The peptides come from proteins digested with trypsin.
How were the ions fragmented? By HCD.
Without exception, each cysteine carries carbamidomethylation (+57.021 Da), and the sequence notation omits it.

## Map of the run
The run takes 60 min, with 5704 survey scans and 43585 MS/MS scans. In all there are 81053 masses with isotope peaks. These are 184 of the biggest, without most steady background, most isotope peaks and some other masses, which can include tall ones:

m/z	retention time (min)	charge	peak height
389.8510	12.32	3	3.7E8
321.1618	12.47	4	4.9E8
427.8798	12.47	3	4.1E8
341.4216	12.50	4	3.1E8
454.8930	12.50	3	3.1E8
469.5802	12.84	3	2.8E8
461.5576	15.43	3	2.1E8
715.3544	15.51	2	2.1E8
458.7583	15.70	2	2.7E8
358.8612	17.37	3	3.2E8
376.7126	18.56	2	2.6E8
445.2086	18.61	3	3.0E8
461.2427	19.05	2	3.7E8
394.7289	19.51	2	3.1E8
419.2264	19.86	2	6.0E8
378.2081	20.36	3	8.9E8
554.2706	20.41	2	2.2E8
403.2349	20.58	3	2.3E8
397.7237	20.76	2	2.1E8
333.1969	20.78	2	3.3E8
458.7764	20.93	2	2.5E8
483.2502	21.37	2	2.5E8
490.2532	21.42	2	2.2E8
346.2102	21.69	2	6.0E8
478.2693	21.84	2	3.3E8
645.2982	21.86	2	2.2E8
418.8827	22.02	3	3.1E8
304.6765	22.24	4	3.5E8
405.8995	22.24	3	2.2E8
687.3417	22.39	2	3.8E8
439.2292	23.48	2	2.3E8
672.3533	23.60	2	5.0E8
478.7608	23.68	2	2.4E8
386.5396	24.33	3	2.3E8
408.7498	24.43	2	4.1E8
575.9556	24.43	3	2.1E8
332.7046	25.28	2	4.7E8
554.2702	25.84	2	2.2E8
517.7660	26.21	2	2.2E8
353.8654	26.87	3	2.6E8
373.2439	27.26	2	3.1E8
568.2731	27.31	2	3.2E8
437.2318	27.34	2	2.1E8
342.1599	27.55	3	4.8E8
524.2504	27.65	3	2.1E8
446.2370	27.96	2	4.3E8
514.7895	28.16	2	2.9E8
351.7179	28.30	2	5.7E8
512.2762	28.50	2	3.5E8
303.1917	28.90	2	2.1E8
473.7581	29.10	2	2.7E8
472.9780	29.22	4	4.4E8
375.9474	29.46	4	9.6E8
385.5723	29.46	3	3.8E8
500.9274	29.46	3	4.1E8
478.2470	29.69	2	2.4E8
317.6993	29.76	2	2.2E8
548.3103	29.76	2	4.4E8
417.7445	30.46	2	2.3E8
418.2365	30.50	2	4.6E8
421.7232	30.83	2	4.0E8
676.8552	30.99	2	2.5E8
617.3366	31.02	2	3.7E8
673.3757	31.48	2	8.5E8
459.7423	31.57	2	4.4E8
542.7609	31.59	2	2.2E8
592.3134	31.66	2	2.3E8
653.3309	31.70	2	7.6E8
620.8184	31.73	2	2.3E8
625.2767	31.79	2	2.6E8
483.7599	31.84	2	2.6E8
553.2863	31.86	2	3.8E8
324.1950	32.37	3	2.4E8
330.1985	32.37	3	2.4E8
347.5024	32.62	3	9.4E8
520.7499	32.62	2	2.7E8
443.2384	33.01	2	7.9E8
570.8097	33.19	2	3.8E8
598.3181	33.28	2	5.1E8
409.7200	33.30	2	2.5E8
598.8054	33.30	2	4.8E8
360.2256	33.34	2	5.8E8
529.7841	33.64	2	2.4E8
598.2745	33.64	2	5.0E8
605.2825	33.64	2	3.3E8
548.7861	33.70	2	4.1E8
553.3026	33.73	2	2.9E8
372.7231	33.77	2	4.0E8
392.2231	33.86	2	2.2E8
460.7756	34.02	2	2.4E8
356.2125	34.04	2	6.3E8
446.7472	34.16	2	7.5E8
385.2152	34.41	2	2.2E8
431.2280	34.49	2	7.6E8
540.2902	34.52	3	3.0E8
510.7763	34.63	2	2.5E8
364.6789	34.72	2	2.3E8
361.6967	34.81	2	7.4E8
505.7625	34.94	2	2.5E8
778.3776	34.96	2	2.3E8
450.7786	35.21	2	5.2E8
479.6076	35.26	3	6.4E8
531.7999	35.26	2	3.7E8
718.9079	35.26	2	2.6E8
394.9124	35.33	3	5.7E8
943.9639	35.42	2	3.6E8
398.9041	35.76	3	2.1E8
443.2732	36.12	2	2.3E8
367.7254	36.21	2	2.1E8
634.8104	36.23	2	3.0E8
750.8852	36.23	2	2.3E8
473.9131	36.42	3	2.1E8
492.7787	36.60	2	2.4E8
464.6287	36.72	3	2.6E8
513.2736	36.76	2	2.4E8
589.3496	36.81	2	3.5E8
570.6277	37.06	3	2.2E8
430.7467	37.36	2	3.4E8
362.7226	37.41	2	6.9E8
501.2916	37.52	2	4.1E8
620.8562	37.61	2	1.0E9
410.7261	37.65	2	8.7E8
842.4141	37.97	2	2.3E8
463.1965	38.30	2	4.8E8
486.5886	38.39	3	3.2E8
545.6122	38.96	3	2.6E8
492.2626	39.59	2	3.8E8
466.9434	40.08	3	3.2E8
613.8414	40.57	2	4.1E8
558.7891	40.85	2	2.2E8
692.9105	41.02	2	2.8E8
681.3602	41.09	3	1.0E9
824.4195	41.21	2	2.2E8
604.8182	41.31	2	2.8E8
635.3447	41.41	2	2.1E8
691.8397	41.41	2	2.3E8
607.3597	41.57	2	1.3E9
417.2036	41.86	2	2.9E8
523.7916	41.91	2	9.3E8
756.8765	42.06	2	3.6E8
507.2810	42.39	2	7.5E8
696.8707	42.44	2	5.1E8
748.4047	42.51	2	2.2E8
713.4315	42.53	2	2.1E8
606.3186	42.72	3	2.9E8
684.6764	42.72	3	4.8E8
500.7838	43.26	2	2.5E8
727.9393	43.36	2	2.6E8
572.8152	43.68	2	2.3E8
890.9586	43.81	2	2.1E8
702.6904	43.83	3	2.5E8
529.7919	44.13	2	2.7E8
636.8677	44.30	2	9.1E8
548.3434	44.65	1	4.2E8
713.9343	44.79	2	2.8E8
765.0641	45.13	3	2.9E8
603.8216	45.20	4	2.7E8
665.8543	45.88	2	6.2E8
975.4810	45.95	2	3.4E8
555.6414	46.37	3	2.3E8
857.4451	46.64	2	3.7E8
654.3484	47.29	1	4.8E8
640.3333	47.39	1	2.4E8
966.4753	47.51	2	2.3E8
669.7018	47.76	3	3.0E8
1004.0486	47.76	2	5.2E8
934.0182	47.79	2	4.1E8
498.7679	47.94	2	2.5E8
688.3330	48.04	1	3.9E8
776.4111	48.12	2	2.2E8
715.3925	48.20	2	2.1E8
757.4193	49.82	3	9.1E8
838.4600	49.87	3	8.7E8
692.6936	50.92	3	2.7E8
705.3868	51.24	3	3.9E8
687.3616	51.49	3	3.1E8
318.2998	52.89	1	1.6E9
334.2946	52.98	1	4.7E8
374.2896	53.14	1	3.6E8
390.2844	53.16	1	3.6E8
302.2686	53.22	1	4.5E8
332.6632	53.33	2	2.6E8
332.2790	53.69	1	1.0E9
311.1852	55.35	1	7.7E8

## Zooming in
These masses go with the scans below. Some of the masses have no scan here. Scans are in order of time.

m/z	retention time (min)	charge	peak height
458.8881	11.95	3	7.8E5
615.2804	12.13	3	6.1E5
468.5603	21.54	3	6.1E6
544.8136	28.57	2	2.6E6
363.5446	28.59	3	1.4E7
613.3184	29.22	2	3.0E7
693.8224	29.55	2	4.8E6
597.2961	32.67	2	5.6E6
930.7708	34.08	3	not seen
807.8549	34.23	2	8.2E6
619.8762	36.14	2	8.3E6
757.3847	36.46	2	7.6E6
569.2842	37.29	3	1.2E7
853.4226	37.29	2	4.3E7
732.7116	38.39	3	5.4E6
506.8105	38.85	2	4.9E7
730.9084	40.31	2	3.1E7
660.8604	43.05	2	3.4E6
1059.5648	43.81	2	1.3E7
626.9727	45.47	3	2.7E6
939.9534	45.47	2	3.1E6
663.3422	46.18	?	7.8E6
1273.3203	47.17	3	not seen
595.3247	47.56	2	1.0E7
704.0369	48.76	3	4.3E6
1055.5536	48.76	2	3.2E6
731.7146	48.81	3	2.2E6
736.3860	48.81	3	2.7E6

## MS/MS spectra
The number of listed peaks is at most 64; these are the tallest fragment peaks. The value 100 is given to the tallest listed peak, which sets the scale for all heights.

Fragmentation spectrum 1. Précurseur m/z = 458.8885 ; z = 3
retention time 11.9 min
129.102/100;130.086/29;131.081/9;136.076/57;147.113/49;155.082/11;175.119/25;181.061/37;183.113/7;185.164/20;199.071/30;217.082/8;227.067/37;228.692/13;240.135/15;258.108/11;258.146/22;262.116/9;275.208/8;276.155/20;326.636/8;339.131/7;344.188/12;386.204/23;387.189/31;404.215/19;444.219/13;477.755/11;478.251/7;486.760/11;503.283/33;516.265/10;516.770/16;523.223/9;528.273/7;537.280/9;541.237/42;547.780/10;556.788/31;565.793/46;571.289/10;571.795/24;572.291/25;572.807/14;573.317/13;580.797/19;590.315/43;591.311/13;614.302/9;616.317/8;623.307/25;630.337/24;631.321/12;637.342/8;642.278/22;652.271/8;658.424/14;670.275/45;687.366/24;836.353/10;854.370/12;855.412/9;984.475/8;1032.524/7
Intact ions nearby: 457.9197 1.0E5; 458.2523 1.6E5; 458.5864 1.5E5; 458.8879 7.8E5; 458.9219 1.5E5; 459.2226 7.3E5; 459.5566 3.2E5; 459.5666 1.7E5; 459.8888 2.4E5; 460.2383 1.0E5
Best hit: EDGTREPSVQEK
P(correct): 0.99
Fragment matches: 129.102 is y1-H2O; 130.086 is y1-NH3; 147.113 is y1; 217.082 is a2; 227.067 is b2-H2O; 258.108 is internal QE; 258.146 is y2-H2O; 276.155 is y2; 344.188 is y6^2+; 386.204 is y3-H2O; 387.189 is y3-NH3; 404.215 is y3; 444.219 is internal GTRE; 477.755 is y8-H2O^2+; 478.251 is y8-NH3^2+; 486.760 is y8^2+; 503.283 is y4; 528.273 is y9-H2O^2+; 537.280 is y9^2+; 541.237 is b5-H2O; 556.788 is y10-H2O^2+; 565.793 is y10^2+; 590.315 is y5; 614.302 is y11-H2O^2+; 623.307 is y11^2+; 670.275 is b6-H2O; 687.366 is y6; 854.370 is b8-H2O

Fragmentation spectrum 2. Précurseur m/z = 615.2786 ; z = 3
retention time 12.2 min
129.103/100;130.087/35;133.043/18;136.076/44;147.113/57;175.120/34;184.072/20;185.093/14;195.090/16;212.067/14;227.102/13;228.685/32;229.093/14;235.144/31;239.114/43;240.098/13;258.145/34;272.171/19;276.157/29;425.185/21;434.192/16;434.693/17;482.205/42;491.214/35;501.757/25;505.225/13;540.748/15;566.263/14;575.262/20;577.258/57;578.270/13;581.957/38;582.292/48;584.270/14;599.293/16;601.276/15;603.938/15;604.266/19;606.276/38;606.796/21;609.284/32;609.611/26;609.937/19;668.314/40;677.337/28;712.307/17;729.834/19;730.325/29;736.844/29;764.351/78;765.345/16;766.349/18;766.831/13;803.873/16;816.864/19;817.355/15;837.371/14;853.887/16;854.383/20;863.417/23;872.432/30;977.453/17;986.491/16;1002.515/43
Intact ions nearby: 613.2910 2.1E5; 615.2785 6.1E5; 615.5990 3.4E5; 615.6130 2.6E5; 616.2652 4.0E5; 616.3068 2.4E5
Best hit: HTFSQEHNVSATGGDEK
P(correct): 0.99
Fragment matches: 129.103 is y1-H2O; 130.087 is y1-NH3; 147.113 is y1; 239.114 is b2; 258.145 is y2-H2O; 276.157 is y2; 425.185 is b7-H2O^2+; 434.192 is b7^2+; 434.693 is b7^2+ isotope; 482.205 is b8-H2O^2+; 491.214 is b8^2+; 505.225 is y5; 540.748 is b9^2+; 575.262 is b10-H2O^2+; 584.270 is b10^2+; 601.276 is b5; 606.276 is y6; 609.284 is parent-H2O^3+; 609.611 is parent-NH3^3+; 712.307 is b6-H2O; 729.834 is y14^2+; 730.325 is b6; 764.351 is y8; 853.887 is y16^2+; 854.383 is y16^2+ isotope; 863.417 is y9; 977.453 is y10

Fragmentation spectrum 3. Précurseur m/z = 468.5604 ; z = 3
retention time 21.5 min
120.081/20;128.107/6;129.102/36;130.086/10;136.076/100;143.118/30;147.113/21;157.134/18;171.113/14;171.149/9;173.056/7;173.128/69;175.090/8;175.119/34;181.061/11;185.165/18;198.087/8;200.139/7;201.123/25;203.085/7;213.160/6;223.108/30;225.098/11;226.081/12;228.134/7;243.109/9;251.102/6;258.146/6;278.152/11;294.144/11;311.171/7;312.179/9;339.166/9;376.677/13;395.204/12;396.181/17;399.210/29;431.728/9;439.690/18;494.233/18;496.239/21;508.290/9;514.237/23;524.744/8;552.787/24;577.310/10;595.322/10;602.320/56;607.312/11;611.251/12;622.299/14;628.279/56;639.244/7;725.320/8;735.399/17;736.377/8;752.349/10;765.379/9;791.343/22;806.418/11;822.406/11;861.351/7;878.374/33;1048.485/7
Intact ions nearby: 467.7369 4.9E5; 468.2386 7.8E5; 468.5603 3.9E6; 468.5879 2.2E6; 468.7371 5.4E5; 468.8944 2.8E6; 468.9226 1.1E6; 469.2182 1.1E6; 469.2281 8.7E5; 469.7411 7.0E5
Best hit: QNLGLSYNDSHR
P(correct): 0.99
Fragment matches: 136.076 is imm. Y; 143.118 is internal LG-CO; 171.113 is internal LG; 173.128 is internal LS-CO; 175.119 is y1; 200.139 is internal NL-CO; 201.123 is internal LS; 223.108 is internal SY-CO; 225.098 is b2-H2O; 226.081 is b2-NH3; 228.134 is internal NL; 243.109 is b2; 251.102 is internal SY; 258.146 is internal GLS; 312.179 is y2; 339.166 is b3-NH3; 395.204 is b4-H2O; 399.210 is y3; 439.690 is y7^2+; 508.290 is b5-H2O; 514.237 is y4; 524.744 is y9^2+; 595.322 is b6-H2O; 611.251 is y5-NH3; 628.279 is y5; 791.343 is y6; 861.351 is y7-NH3; 878.374 is y7; 1048.485 is y9

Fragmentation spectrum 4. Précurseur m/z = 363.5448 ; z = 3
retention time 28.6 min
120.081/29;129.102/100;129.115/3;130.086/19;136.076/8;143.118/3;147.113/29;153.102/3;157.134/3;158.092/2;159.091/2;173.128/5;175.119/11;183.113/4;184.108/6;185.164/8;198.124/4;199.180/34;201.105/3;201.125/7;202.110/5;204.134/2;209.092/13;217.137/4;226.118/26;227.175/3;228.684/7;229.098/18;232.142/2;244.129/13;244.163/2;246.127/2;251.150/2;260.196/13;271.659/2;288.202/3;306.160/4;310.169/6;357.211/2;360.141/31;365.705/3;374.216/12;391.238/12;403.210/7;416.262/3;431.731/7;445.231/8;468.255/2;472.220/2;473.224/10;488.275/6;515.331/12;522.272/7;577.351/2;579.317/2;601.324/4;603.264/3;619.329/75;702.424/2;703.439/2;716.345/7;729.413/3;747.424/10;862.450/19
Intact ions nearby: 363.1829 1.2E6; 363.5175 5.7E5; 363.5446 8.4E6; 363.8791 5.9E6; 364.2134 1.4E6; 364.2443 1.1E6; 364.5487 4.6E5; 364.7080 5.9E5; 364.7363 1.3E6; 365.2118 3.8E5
Best hit: LIDKPMMIK
P(correct): 0.99
Fragment matches: 129.102 is y1-H2O; 130.086 is y1-NH3; 147.113 is y1; 199.180 is a2; 227.175 is b2; 260.196 is y2; 310.169 is y5^2+; 357.211 is internal IDK; 360.141 is internal PMM; 365.705 is y6-NH3^2+; 374.216 is y6^2+; 391.238 is y3; 431.731 is y7^2+; 472.220 is internal DKPM; 473.224 is internal PMMI; 488.275 is y8^2+; 522.272 is y4; 619.329 is y5; 747.424 is y6; 862.450 is y7

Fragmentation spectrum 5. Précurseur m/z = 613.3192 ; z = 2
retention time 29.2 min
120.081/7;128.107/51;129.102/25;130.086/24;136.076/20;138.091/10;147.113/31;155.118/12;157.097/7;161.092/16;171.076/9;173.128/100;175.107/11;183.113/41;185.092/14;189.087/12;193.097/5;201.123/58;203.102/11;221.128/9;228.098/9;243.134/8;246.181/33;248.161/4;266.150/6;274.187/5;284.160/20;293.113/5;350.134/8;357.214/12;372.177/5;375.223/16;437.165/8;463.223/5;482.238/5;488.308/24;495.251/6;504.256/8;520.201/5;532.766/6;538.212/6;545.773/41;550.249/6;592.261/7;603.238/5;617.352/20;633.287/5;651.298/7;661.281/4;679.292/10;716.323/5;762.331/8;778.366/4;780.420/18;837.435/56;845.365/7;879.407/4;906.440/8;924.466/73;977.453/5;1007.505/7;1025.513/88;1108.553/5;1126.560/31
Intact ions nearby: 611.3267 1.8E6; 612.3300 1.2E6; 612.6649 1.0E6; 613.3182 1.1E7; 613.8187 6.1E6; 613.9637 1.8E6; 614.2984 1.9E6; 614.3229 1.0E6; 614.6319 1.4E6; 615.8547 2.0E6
Best hit: VTTSGYELEVK
P(correct): 0.99
Fragment matches: 129.102 is y1-H2O; 130.086 is y1-NH3; 136.076 is imm. Y; 147.113 is y1; 161.092 is internal TS-CO; 171.076 is internal TS-H2O; 173.128 is a2; 175.107 is internal TT-CO; 183.113 is b2-H2O; 185.092 is internal TT-H2O; 189.087 is internal TS; 201.123 is b2; 203.102 is internal TT; 243.134 is internal EL; 246.181 is y2; 284.160 is b3-H2O; 293.113 is internal YE; 350.134 is internal GYE; 357.214 is y3-H2O; 372.177 is internal ELE; 375.223 is y3; 437.165 is internal SGYE; 488.308 is y4; 504.256 is y9-H2O^2+; 617.352 is y5; 780.420 is y6; 837.435 is y7; 924.466 is y8; 1007.505 is y9-H2O; 1025.513 is y9; 1108.553 is y10-H2O; 1126.560 is y10

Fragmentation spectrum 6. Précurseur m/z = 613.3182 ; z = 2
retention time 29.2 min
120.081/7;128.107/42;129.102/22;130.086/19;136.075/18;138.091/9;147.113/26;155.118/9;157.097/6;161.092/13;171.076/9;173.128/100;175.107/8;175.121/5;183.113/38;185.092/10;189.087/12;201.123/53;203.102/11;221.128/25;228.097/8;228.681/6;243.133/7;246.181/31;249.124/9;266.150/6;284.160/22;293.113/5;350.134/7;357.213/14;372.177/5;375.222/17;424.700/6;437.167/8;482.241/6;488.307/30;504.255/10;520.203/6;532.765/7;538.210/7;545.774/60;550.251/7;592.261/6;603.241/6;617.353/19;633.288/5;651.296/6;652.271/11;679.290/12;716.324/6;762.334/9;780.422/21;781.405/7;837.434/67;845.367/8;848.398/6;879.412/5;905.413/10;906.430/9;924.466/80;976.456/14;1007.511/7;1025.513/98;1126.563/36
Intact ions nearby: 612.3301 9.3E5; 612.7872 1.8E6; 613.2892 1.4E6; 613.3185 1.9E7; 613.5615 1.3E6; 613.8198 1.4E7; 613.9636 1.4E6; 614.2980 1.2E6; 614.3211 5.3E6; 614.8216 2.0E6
The same precursor as scan 5 and at about the same time. The peaks in common include scan 5's y2, y3, y4, y5, y7, y8, y9 and y10.
Best hit: VTTSGYELEVK
P(correct): 0.99
Fragment matches: 129.102 is y1-H2O; 130.086 is y1-NH3; 136.075 is imm. Y; 147.113 is y1; 161.092 is internal TS-CO; 171.076 is internal TS-H2O; 173.128 is a2; 175.107 is internal TT-CO; 183.113 is b2-H2O; 185.092 is internal TT-H2O; 189.087 is internal TS; 201.123 is b2; 203.102 is internal TT; 243.133 is internal EL; 246.181 is y2; 284.160 is b3-H2O; 293.113 is internal YE; 350.134 is internal GYE; 357.213 is y3-H2O; 372.177 is internal ELE; 375.222 is y3; 437.167 is internal SGYE; 488.307 is y4; 504.255 is y9-H2O^2+; 617.353 is y5; 837.434 is y7; 924.466 is y8; 1007.511 is y9-H2O; 1025.513 is y9; 1126.563 is y10

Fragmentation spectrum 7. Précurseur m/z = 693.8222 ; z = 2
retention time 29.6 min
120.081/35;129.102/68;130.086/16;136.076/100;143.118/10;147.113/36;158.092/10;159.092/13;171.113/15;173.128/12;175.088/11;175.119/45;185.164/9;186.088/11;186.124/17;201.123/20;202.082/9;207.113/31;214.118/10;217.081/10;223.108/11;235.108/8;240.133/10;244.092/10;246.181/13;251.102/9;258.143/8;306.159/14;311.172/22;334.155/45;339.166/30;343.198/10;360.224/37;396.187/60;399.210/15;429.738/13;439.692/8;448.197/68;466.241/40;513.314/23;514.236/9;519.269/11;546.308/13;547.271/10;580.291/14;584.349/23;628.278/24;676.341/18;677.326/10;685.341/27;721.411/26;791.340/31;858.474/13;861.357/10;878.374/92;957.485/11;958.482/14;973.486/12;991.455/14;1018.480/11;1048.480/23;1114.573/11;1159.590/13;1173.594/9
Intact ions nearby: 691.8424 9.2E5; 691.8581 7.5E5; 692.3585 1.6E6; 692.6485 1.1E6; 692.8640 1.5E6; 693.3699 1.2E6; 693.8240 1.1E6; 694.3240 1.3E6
Against scan 3, this peptide measures about 17.03 Da lighter. Recurring here: that scan's y1, y3, y4, y5, y6, y7, y7^2+ and y9.
Best hit: (-17.03)-QNLGLSYNDSHR
P(correct): 0.99
Fragment matches: 136.076 is imm. Y; 158.092 is y1-NH3; 175.119 is y1; 240.133 is internal GLS-H2O; 258.143 is internal GLS; 311.172 is a3; 339.166 is b3; 396.187 is b4; 399.210 is y3; 439.692 is y7^2+; 514.236 is y4; 628.278 is y5; 791.340 is y6; 878.374 is y7; 991.455 is y8; 1048.480 is y9

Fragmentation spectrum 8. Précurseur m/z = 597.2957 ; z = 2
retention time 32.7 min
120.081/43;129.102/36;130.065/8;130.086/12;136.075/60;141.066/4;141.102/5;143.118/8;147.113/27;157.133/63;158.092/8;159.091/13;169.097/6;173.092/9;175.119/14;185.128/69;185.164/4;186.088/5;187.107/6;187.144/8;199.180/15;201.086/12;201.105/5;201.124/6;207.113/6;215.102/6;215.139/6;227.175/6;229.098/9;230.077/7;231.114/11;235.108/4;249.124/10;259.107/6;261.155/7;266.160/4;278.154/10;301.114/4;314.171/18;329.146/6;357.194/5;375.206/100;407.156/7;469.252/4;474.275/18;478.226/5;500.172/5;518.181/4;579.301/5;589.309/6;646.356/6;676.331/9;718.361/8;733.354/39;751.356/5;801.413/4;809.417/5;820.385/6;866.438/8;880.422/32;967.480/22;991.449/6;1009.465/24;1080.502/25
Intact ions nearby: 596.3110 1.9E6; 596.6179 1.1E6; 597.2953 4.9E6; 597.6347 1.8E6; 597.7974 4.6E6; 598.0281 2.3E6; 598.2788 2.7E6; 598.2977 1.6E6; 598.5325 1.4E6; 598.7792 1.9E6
Best hit: IAEFGSDVPMK
P(correct): 0.99
Fragment matches: 120.081 is imm. F; 129.102 is y1-H2O; 130.086 is y1-NH3; 147.113 is y1; 157.133 is a2; 173.092 is internal AE-CO; 185.128 is b2; 187.107 is internal DV-CO; 201.086 is internal AE; 215.102 is internal DV; 278.154 is y2; 314.171 is b3; 357.194 is y3-H2O; 375.206 is y3; 407.156 is internal FGSD; 474.275 is y4; 676.331 is y6; 733.354 is y7; 880.422 is y8; 991.449 is y9-H2O; 1009.465 is y9; 1080.502 is y10

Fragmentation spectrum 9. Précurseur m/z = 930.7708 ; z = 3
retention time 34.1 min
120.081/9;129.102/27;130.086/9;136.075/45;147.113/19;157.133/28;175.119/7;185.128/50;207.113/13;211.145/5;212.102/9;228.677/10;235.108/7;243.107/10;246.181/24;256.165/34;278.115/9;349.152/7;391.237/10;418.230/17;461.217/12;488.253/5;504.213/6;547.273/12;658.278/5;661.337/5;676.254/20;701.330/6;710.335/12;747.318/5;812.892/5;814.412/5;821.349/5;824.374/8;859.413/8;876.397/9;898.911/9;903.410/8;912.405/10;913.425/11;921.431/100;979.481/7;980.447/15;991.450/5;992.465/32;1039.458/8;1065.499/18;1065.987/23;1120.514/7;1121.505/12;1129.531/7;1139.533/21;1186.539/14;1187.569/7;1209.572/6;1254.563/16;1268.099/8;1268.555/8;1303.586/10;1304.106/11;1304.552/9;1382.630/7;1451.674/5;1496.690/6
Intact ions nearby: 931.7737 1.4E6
Best hit: LAAYNQGLYGDKNQDFAPNYEGDVK
P(correct): 0.99
Fragment matches: 120.081 is imm. F; 129.102 is y1-H2O; 130.086 is y1-NH3; 136.075 is imm. Y; 147.113 is y1; 157.133 is a2; 185.128 is b2; 207.113 is internal AY-CO; 212.102 is internal PN; 235.108 is internal AY; 243.107 is internal NQ; 246.181 is y2; 256.165 is b3; 278.115 is internal YN; 349.152 is internal AYN; 418.230 is y4; 461.217 is y8^2+; 504.213 is internal PNYE; 547.273 is y5; 661.337 is b6; 676.254 is internal PNYEGD; 701.330 is b7-NH3; 710.335 is y6; 812.892 is y14^2+; 814.412 is b8-NH3; 824.374 is y7; 898.911 is y16^2+; 903.410 is y8-H2O; 921.431 is y8; 980.447 is y17^2+; 992.465 is y9; 1065.499 is y19^2+; 1120.514 is y20-H2O^2+; 1121.505 is y10-H2O; 1129.531 is y20^2+; 1139.533 is y10; 1186.539 is y21^2+; 1254.563 is y11; 1303.586 is y23^2+; 1382.630 is y12; 1496.690 is y13

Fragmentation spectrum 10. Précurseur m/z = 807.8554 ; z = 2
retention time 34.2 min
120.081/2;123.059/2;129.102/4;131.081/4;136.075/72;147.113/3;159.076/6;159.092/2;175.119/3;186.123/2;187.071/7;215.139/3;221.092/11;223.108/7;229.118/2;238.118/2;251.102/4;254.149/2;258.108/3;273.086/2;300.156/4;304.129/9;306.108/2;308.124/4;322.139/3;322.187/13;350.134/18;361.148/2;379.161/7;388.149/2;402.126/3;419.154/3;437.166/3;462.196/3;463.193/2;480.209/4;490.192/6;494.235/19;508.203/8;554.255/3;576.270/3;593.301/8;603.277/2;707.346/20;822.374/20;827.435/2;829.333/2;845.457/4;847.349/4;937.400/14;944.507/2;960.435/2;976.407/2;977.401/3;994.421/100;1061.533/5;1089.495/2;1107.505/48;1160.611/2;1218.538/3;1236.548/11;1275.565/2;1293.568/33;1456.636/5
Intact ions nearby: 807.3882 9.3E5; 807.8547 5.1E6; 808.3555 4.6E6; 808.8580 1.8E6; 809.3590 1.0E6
Best hit: ASYGEIGDDNVGDRF
P(correct): 0.99
Fragment matches: 120.081 is imm. F; 131.081 is a2; 136.075 is imm. Y; 159.076 is b2; 187.071 is internal GE; 221.092 is internal YG; 223.108 is internal SY-CO; 251.102 is internal SY; 300.156 is internal GEI; 304.129 is b3-H2O; 308.124 is internal SYG; 322.139 is b3; 322.187 is y2; 350.134 is internal YGE; 361.148 is b4-H2O; 379.161 is b4; 402.126 is internal GDDN; 437.166 is internal SYGE; 480.209 is a5; 490.192 is b5-H2O; 494.235 is y4; 508.203 is b5; 554.255 is y10^2+; 593.301 is y5; 603.277 is b6-H2O; 707.346 is y6; 822.374 is y7; 937.400 is y8; 976.407 is y9-H2O; 977.401 is y9-NH3; 994.421 is y9; 1089.495 is y10-H2O; 1107.505 is y10; 1218.538 is y11-H2O; 1236.548 is y11; 1275.565 is y12-H2O; 1293.568 is y12; 1456.636 is y13

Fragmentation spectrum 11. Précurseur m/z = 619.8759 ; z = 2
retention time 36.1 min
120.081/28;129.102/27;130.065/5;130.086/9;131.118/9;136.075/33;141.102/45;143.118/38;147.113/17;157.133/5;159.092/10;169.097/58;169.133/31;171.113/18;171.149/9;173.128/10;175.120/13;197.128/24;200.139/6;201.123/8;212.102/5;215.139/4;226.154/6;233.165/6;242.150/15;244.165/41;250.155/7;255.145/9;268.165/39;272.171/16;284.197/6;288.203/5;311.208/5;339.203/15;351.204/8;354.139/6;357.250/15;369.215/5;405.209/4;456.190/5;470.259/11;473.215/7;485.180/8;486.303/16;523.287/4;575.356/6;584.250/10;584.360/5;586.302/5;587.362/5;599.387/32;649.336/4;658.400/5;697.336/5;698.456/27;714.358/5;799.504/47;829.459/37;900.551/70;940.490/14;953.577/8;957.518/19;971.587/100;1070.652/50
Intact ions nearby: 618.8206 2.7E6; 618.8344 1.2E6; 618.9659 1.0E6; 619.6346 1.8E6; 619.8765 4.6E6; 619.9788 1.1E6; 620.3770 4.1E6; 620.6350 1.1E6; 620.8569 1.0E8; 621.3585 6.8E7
Best hit: APVATTVITIPR
P(correct): 0.99
Fragment matches: 141.102 is a2; 143.118 is internal VA-CO; 169.097 is b2; 169.133 is internal PV-CO; 171.113 is internal VA; 173.128 is internal TV-CO; 175.120 is y1; 197.128 is internal PV; 201.123 is internal TV; 215.139 is internal IT; 250.155 is b3-H2O; 255.145 is y2-NH3; 268.165 is b3; 272.171 is y2; 311.208 is a4; 339.203 is b4; 369.215 is internal PVAT; 470.259 is internal PVATT; 486.303 is y4; 523.287 is b6-H2O; 575.356 is y11-H2O^2+; 584.360 is y11^2+; 599.387 is y5; 698.456 is y6; 799.504 is y7; 900.551 is y8; 953.577 is y9-H2O; 971.587 is y9; 1070.652 is y10

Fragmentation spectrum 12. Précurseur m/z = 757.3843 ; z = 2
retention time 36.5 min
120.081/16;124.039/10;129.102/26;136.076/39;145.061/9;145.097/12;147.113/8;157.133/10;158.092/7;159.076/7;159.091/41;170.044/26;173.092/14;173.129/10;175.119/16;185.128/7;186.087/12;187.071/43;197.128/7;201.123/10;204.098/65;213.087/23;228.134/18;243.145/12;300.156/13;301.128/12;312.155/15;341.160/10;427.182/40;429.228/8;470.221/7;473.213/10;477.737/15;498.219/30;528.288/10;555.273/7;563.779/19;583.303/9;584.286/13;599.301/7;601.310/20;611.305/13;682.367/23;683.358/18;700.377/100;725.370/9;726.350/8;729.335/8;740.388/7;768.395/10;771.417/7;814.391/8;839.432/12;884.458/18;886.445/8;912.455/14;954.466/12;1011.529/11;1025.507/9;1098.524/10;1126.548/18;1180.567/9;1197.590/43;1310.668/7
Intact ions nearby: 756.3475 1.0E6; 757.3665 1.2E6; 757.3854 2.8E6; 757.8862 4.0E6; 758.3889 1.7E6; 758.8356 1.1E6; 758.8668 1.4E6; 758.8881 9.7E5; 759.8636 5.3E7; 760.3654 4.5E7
Best hit: ATWNKVPDVDAINA
P(correct): 0.99
Fragment matches: 145.097 is a2; 157.133 is internal AI-CO; 159.091 is imm. W; 173.092 is b2; 185.128 is internal AI; 186.087 is y2-H2O; 187.071 is y2-NH3; 197.128 is internal VP; 204.098 is y2; 213.087 is internal PD; 228.134 is internal IN; 243.145 is internal NK; 300.156 is y3-NH3; 301.128 is internal WN; 312.155 is internal VPD; 341.160 is b3-H2O; 427.182 is internal PDVD; 473.213 is b4; 498.219 is internal PDVDA; 555.273 is b10-NH3^2+; 563.779 is b10^2+; 583.303 is b5-H2O; 584.286 is b5-NH3; 599.301 is b11^2+; 601.310 is b5; 611.305 is internal PDVDAI; 682.367 is b6-H2O; 683.358 is b6-NH3; 700.377 is b6; 814.391 is y8; 884.458 is a8; 912.455 is b8; 1011.529 is b9; 1126.548 is b10; 1180.567 is b11-NH3; 1197.590 is b11; 1310.668 is b12

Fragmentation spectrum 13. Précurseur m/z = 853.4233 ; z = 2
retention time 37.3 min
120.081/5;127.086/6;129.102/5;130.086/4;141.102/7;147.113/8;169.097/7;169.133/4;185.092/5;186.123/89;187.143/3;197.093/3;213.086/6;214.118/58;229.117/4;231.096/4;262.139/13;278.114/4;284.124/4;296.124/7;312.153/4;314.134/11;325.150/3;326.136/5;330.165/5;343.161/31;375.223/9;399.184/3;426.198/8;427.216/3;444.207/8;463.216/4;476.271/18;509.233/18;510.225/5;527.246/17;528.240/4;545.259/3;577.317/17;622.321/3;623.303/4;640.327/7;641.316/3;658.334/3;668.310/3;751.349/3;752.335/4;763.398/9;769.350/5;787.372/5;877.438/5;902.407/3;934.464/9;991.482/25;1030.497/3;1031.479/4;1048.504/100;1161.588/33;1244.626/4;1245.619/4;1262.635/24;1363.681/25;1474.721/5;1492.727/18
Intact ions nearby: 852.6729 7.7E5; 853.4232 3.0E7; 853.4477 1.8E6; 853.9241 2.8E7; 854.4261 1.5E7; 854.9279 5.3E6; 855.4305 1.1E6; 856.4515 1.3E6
Best hit: NVETTLGGGNWTTLDK
P(correct): 0.99
Fragment matches: 129.102 is y1-H2O; 130.086 is y1-NH3; 147.113 is y1; 186.123 is a2; 197.093 is b2-NH3; 213.086 is internal ET-H2O; 214.118 is b2; 229.117 is internal VE; 231.096 is internal ET; 262.139 is y2; 312.153 is internal VET-H2O; 325.150 is b3-H2O; 326.136 is b3-NH3; 330.165 is internal VET; 343.161 is b3; 375.223 is y3; 426.198 is b4-H2O; 444.207 is b4; 476.271 is y4; 527.246 is b5-H2O; 545.259 is b5; 577.317 is y5; 623.303 is y12-NH3^2+; 640.327 is b6-H2O; 641.316 is b6-NH3; 658.334 is b6; 763.398 is y6; 877.438 is y7; 934.464 is y8; 991.482 is y9; 1030.497 is y10-H2O; 1031.479 is y10-NH3; 1048.504 is y10; 1161.588 is y11; 1244.626 is y12-H2O; 1245.619 is y12-NH3; 1262.635 is y12; 1363.681 is y13; 1474.721 is y14-H2O; 1492.727 is y14

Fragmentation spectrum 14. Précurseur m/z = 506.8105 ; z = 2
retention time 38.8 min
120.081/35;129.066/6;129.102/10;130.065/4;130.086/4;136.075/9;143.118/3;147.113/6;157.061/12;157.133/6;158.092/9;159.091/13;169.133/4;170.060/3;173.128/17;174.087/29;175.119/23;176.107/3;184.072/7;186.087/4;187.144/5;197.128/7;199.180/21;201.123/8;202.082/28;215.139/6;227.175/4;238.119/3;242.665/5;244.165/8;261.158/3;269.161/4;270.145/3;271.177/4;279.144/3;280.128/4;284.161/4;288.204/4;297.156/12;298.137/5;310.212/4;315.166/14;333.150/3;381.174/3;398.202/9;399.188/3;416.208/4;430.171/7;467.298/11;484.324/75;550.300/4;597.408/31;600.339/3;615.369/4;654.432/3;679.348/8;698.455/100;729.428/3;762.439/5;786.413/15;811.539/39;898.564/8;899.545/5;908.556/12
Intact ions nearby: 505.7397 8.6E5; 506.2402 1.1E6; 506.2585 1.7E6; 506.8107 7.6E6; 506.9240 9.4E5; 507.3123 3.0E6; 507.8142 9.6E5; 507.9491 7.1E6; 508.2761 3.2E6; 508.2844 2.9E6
Best hit: NSLTLPVLR
P(correct): 0.99
Fragment matches: 158.092 is y1-NH3; 169.133 is internal PV-CO; 173.128 is internal SL-CO; 174.087 is a2; 175.119 is y1; 184.072 is b2-H2O; 187.144 is internal LT-CO; 197.128 is internal PV; 201.123 is internal SL; 202.082 is b2; 215.139 is internal LT; 242.665 is y4^2+; 271.177 is y2-NH3; 288.204 is y2; 297.156 is b3-H2O; 298.137 is b3-NH3; 310.212 is internal LPV; 315.166 is b3; 398.202 is b4-H2O; 399.188 is b4-NH3; 467.298 is y4-NH3; 484.324 is y4; 597.408 is y5; 698.455 is y6; 811.539 is y7; 898.564 is y8

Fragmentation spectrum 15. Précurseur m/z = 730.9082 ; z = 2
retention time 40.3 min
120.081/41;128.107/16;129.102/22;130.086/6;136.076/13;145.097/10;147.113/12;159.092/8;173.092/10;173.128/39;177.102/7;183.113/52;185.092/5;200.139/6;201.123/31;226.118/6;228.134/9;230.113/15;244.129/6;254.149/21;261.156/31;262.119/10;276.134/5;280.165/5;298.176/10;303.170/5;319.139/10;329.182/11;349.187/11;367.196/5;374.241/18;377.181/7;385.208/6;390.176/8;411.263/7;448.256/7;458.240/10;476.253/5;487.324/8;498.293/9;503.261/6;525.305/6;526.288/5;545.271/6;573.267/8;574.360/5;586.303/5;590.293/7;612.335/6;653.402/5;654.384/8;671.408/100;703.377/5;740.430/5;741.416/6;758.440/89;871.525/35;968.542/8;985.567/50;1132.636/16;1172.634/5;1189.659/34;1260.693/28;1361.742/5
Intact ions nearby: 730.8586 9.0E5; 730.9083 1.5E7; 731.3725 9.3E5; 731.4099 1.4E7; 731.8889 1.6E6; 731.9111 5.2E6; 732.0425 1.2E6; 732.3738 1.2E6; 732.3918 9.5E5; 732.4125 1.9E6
Best hit: VTAGFNLSPSLLNK
P(correct): 0.99
Fragment matches: 120.081 is imm. F; 129.102 is y1-H2O; 130.086 is y1-NH3; 145.097 is internal TA-CO; 147.113 is y1; 173.092 is internal TA; 173.128 is a2; 183.113 is b2-H2O; 185.092 is internal SP; 200.139 is internal NL-CO; 201.123 is b2; 228.134 is internal NL; 230.113 is internal TAG; 244.129 is y2-NH3; 254.149 is b3-H2O; 261.156 is y2; 262.119 is internal FN; 276.134 is internal AGF; 280.165 is internal LSP-H2O; 298.176 is internal LSP; 319.139 is internal GFN; 329.182 is b4; 374.241 is y3; 377.181 is internal TAGF; 385.208 is internal LSPS; 390.176 is internal AGFN; 411.263 is internal PSLL; 448.256 is a5; 458.240 is b5-H2O; 476.253 is b5; 487.324 is y4; 525.305 is internal PSLLN; 573.267 is b6-NH3; 574.360 is y5; 590.293 is b6; 653.402 is y6-H2O; 654.384 is y6-NH3; 671.408 is y6; 703.377 is b7; 740.430 is y7-H2O; 741.416 is y7-NH3; 758.440 is y7; 871.525 is y8; 968.542 is y9-NH3; 985.567 is y9; 1132.636 is y10; 1172.634 is y11-NH3; 1189.659 is y11; 1260.693 is y12; 1361.742 is y13

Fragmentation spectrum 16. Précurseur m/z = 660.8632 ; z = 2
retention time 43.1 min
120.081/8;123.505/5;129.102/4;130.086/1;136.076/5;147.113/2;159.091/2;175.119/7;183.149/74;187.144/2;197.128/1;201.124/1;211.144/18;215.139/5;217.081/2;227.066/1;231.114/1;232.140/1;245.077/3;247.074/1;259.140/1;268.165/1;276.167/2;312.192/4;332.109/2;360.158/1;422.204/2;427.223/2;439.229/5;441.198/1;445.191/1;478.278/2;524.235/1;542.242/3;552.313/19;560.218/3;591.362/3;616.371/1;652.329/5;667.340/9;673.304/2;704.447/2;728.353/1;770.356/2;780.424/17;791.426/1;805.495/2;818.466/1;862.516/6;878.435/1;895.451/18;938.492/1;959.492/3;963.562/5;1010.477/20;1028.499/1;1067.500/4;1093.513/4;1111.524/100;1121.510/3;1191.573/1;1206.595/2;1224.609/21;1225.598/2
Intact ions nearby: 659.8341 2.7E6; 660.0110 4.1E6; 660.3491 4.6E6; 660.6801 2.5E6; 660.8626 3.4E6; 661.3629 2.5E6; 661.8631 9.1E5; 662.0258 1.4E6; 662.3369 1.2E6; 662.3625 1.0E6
Best hit: EDLTGTILFVGR
P(correct): 0.90
Fragment matches: 120.081 is imm. F; 175.119 is y1; 217.081 is a2; 227.066 is b2-H2O; 232.140 is y2; 245.077 is b2; 441.198 is b4-H2O; 478.278 is y4; 591.362 is y5; 704.447 is y6; 805.495 is y7; 862.516 is y8; 963.562 is y9

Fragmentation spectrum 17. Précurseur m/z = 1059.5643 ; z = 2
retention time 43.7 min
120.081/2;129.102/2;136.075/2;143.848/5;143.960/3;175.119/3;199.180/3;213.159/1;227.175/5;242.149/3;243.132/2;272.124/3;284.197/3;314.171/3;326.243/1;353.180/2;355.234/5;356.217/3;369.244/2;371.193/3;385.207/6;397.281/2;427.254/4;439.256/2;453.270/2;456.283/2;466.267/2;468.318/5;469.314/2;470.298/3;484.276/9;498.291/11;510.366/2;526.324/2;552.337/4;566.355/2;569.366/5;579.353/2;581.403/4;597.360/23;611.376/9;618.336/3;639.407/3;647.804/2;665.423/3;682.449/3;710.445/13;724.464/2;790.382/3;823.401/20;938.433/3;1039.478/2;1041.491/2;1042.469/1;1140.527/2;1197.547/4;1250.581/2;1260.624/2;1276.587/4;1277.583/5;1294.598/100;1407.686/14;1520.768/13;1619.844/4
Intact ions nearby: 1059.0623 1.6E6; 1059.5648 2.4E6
Best hit: unidentified

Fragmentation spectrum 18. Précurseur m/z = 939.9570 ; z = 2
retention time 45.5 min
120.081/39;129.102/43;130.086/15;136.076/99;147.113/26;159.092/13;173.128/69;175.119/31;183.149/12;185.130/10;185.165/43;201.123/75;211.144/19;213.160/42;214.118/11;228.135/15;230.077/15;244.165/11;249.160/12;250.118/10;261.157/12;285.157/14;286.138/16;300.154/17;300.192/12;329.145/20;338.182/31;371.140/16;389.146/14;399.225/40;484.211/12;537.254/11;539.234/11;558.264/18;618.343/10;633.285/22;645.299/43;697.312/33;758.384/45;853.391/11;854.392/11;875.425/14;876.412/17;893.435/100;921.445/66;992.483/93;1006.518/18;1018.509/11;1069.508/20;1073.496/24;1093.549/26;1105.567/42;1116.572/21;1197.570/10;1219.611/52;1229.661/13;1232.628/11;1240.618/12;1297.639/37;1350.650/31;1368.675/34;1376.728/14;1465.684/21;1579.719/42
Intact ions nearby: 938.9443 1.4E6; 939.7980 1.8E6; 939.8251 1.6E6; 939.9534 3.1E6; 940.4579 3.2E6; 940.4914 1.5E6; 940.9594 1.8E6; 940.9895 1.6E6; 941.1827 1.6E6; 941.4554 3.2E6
Best hit: SLVNDMNLAYLSGYYR
P(correct): 0.99
Fragment matches: 136.076 is imm. Y; 173.128 is a2; 175.119 is y1; 185.130 is internal LA; 185.165 is internal LV-CO; 201.123 is b2; 213.160 is internal LV; 214.118 is internal VN; 228.135 is internal NL; 230.077 is internal ND; 300.192 is b3; 329.145 is internal VND; 338.182 is y2; 558.264 is y4; 645.299 is y5; 758.384 is y6; 921.445 is y7; 992.483 is y8; 1105.567 is y9; 1219.611 is y10; 1350.650 is y11; 1465.684 is y12; 1579.719 is y13

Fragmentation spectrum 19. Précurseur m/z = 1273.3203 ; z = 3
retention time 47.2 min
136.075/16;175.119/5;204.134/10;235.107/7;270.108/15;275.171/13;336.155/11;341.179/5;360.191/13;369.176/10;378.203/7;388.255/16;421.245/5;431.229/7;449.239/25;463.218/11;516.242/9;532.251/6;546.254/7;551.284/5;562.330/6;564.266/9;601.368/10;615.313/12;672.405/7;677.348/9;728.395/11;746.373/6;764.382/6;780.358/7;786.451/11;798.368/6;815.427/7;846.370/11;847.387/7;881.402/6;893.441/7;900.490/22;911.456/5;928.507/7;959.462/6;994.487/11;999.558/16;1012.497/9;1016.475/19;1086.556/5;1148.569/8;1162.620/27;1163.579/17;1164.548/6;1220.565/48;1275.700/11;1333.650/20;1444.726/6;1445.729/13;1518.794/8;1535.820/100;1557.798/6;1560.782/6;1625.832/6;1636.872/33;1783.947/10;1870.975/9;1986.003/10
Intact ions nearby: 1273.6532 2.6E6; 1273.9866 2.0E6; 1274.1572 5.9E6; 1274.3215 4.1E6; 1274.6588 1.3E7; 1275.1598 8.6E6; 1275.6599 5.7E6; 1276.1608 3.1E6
Best hit: LSPGDVFVIPAGHPVAINASSDLNLIGFGINAENNER
P(correct): 0.90
Fragment matches: 175.119 is y1; 532.251 is y4; 551.284 is b6-H2O; 815.427 is b8; 846.370 is y7; 928.507 is b9; 959.462 is y8; 1016.475 is y9; 1220.565 is y11; 1333.650 is y12; 1445.729 is y28^2+; 1560.782 is y14

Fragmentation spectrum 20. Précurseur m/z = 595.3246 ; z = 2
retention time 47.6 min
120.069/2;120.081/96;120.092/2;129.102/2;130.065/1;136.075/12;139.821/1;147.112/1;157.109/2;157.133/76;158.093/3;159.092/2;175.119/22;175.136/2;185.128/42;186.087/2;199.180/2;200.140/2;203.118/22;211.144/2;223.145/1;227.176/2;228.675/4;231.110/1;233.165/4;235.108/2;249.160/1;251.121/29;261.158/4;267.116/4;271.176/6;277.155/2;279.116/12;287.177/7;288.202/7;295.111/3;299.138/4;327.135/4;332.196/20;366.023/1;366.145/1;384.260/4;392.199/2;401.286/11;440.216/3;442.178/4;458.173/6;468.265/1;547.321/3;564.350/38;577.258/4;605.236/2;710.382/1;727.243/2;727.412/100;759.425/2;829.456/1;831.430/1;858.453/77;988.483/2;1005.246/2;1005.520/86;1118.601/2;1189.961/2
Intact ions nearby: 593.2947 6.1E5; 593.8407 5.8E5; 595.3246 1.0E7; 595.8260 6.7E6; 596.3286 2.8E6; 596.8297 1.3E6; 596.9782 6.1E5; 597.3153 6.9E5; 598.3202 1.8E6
Best hit: ALFMYYLLR
P(correct): 0.50
Close rivals: AIFMYYLLR [0.50]
Fragment matches under the best match: 120.081 is imm. F; 136.075 is imm. Y; 157.109 is y1-H2O; 157.133 is a2; 158.093 is y1-NH3; 175.119 is y1; 185.128 is b2; 199.180 is internal LL-CO; 227.176 is internal LL; 233.165 is internal LF-CO; 249.160 is internal YL-CO; 251.121 is internal FM-CO; 261.158 is internal LF; 267.116 is internal MY-CO; 271.176 is y2-NH3; 277.155 is internal YL; 279.116 is internal FM; 288.202 is y2; 295.111 is internal MY; 299.138 is internal YY-CO; 327.135 is internal YY; 332.196 is b3; 384.260 is y3-NH3; 392.199 is internal LFM; 401.286 is y3; 440.216 is internal YYL; 442.178 is internal FMY; 458.173 is internal MYY; 547.321 is y4-NH3; 564.350 is y4; 710.382 is y5-NH3; 727.412 is y5; 858.453 is y6; 1005.520 is y7; 1118.601 is y8

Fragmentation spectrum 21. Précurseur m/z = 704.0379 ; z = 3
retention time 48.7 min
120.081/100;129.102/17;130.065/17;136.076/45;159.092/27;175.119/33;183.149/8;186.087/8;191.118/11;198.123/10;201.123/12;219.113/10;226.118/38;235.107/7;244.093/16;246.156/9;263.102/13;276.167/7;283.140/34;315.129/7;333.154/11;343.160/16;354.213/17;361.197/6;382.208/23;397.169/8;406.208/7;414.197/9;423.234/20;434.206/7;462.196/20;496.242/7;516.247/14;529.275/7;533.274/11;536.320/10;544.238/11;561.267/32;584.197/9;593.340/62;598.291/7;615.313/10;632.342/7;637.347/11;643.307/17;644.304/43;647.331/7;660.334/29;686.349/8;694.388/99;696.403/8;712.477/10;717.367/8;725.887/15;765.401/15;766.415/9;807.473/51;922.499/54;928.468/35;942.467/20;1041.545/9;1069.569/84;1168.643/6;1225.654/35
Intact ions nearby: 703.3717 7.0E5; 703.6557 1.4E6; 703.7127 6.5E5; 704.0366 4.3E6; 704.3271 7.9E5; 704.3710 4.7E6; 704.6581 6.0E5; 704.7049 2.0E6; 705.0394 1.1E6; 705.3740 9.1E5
Best hit: FANEVVPQGVFDITGIFTR
P(correct): 0.99
Fragment matches: 120.081 is imm. F; 175.119 is y1; 186.087 is internal AN; 191.118 is a2; 198.123 is internal PQ-CO; 219.113 is b2; 226.118 is internal PQ; 235.107 is internal FD-CO; 244.093 is internal NE; 263.102 is internal FD; 276.167 is y2; 283.140 is internal PQG; 315.129 is internal ANE; 333.154 is b3; 343.160 is internal NEV; 382.208 is internal VPQG; 406.208 is y3-NH3; 414.197 is internal ANEV; 423.234 is y3; 434.206 is a4; 462.196 is b4; 529.275 is internal PQGVF; 533.274 is a5; 536.320 is y4; 544.238 is b5-NH3; 561.267 is b5; 593.340 is y5; 632.342 is a6; 643.307 is b6-NH3; 644.304 is internal PQGVFD; 660.334 is b6; 694.388 is y6; 717.367 is y13-NH3^2+; 725.887 is y13^2+; 766.415 is y14-H2O^2+; 807.473 is y7; 922.499 is y8; 942.467 is b9; 1041.545 is b10; 1069.569 is y9; 1168.643 is y10; 1225.654 is y11

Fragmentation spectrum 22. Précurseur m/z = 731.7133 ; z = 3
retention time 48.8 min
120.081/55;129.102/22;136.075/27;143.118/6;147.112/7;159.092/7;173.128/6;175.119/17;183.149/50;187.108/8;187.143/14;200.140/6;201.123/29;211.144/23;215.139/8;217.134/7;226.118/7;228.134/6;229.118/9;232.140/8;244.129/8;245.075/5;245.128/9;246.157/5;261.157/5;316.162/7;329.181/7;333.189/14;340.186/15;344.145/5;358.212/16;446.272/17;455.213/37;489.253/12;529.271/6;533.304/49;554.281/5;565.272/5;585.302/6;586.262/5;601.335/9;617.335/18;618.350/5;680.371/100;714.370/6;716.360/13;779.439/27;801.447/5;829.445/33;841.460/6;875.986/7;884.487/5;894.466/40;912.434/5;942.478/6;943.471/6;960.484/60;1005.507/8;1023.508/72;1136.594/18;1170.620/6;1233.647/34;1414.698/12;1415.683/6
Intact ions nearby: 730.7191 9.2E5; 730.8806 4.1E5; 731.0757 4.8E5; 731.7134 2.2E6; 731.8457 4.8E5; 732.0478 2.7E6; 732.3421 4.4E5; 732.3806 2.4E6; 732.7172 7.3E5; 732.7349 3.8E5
Best hit: EVDKPFLMPIEDVFSITGR
P(correct): 0.99
Fragment matches: 120.081 is imm. F; 175.119 is y1; 183.149 is internal PI-CO; 187.143 is internal IT-CO; 201.123 is a2; 211.144 is internal PI; 215.139 is internal IT; 217.134 is internal PF-CO; 229.118 is b2; 232.140 is y2; 244.129 is internal DK; 245.075 is internal ED; 245.128 is internal PF; 316.162 is y3-NH3; 333.189 is y3; 340.186 is internal PIE; 344.145 is b3; 358.212 is internal PFL; 446.272 is y4; 455.213 is b4-NH3; 489.253 is internal PFLM; 529.271 is b9^2+; 533.304 is y5; 554.281 is internal PIEDV; 617.335 is y16^3+; 680.371 is y6; 716.360 is b6; 779.439 is y7; 801.447 is a7; 829.445 is b7; 894.466 is y8; 942.478 is b8-H2O; 960.484 is b8; 1005.507 is y9-H2O; 1023.508 is y9; 1136.594 is y10; 1170.620 is b10; 1233.647 is y11; 1414.698 is b12

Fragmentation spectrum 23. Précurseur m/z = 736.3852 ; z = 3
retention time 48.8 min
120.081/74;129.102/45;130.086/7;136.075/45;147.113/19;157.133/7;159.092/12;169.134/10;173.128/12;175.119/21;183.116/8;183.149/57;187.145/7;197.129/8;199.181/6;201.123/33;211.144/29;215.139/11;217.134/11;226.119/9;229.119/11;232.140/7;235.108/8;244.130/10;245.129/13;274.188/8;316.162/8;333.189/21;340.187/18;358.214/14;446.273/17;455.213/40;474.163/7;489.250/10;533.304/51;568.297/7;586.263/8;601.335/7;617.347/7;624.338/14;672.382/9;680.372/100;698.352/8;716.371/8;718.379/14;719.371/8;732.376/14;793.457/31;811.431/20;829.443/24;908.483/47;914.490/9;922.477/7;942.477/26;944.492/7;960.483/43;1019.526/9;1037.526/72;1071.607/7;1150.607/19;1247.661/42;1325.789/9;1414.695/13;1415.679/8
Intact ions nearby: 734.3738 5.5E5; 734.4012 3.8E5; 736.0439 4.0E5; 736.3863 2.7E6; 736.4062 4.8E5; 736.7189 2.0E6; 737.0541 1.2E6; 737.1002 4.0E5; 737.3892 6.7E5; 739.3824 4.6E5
Best hit: unknown

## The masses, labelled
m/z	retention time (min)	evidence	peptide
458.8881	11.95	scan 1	EDGTREPSVQEK
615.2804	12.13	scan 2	HTFSQEHNVSATGGDEK
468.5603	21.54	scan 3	QNLGLSYNDSHR
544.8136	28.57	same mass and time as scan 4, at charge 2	LIDKPMMIK
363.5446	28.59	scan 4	LIDKPMMIK
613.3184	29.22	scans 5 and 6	VTTSGYELEVK
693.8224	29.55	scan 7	(-17.03)-QNLGLSYNDSHR
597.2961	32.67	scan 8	IAEFGSDVPMK
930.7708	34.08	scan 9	LAAYNQGLYGDKNQDFAPNYEGDVK
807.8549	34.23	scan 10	ASYGEIGDDNVGDRF
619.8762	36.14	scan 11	APVATTVITIPR
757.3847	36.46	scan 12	ATWNKVPDVDAINA
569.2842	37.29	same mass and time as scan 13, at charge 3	NVETTLGGGNWTTLDK
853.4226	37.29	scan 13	NVETTLGGGNWTTLDK
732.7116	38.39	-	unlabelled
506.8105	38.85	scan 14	NSLTLPVLR
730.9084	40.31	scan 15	VTAGFNLSPSLLNK
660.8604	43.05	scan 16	EDLTGTILFVGR
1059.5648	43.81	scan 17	unlabelled
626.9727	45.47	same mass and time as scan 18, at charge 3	SLVNDMNLAYLSGYYR
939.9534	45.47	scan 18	SLVNDMNLAYLSGYYR
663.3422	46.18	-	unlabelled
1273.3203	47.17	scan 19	LSPGDVFVIPAGHPVAINASSDLNLIGFGINAENNER
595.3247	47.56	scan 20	ALFMYYLLR (I or L uncertain)
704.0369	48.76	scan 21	FANEVVPQGVFDITGIFTR
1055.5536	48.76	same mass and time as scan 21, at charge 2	FANEVVPQGVFDITGIFTR
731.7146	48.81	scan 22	EVDKPFLMPIEDVFSITGR
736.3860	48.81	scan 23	unlabelled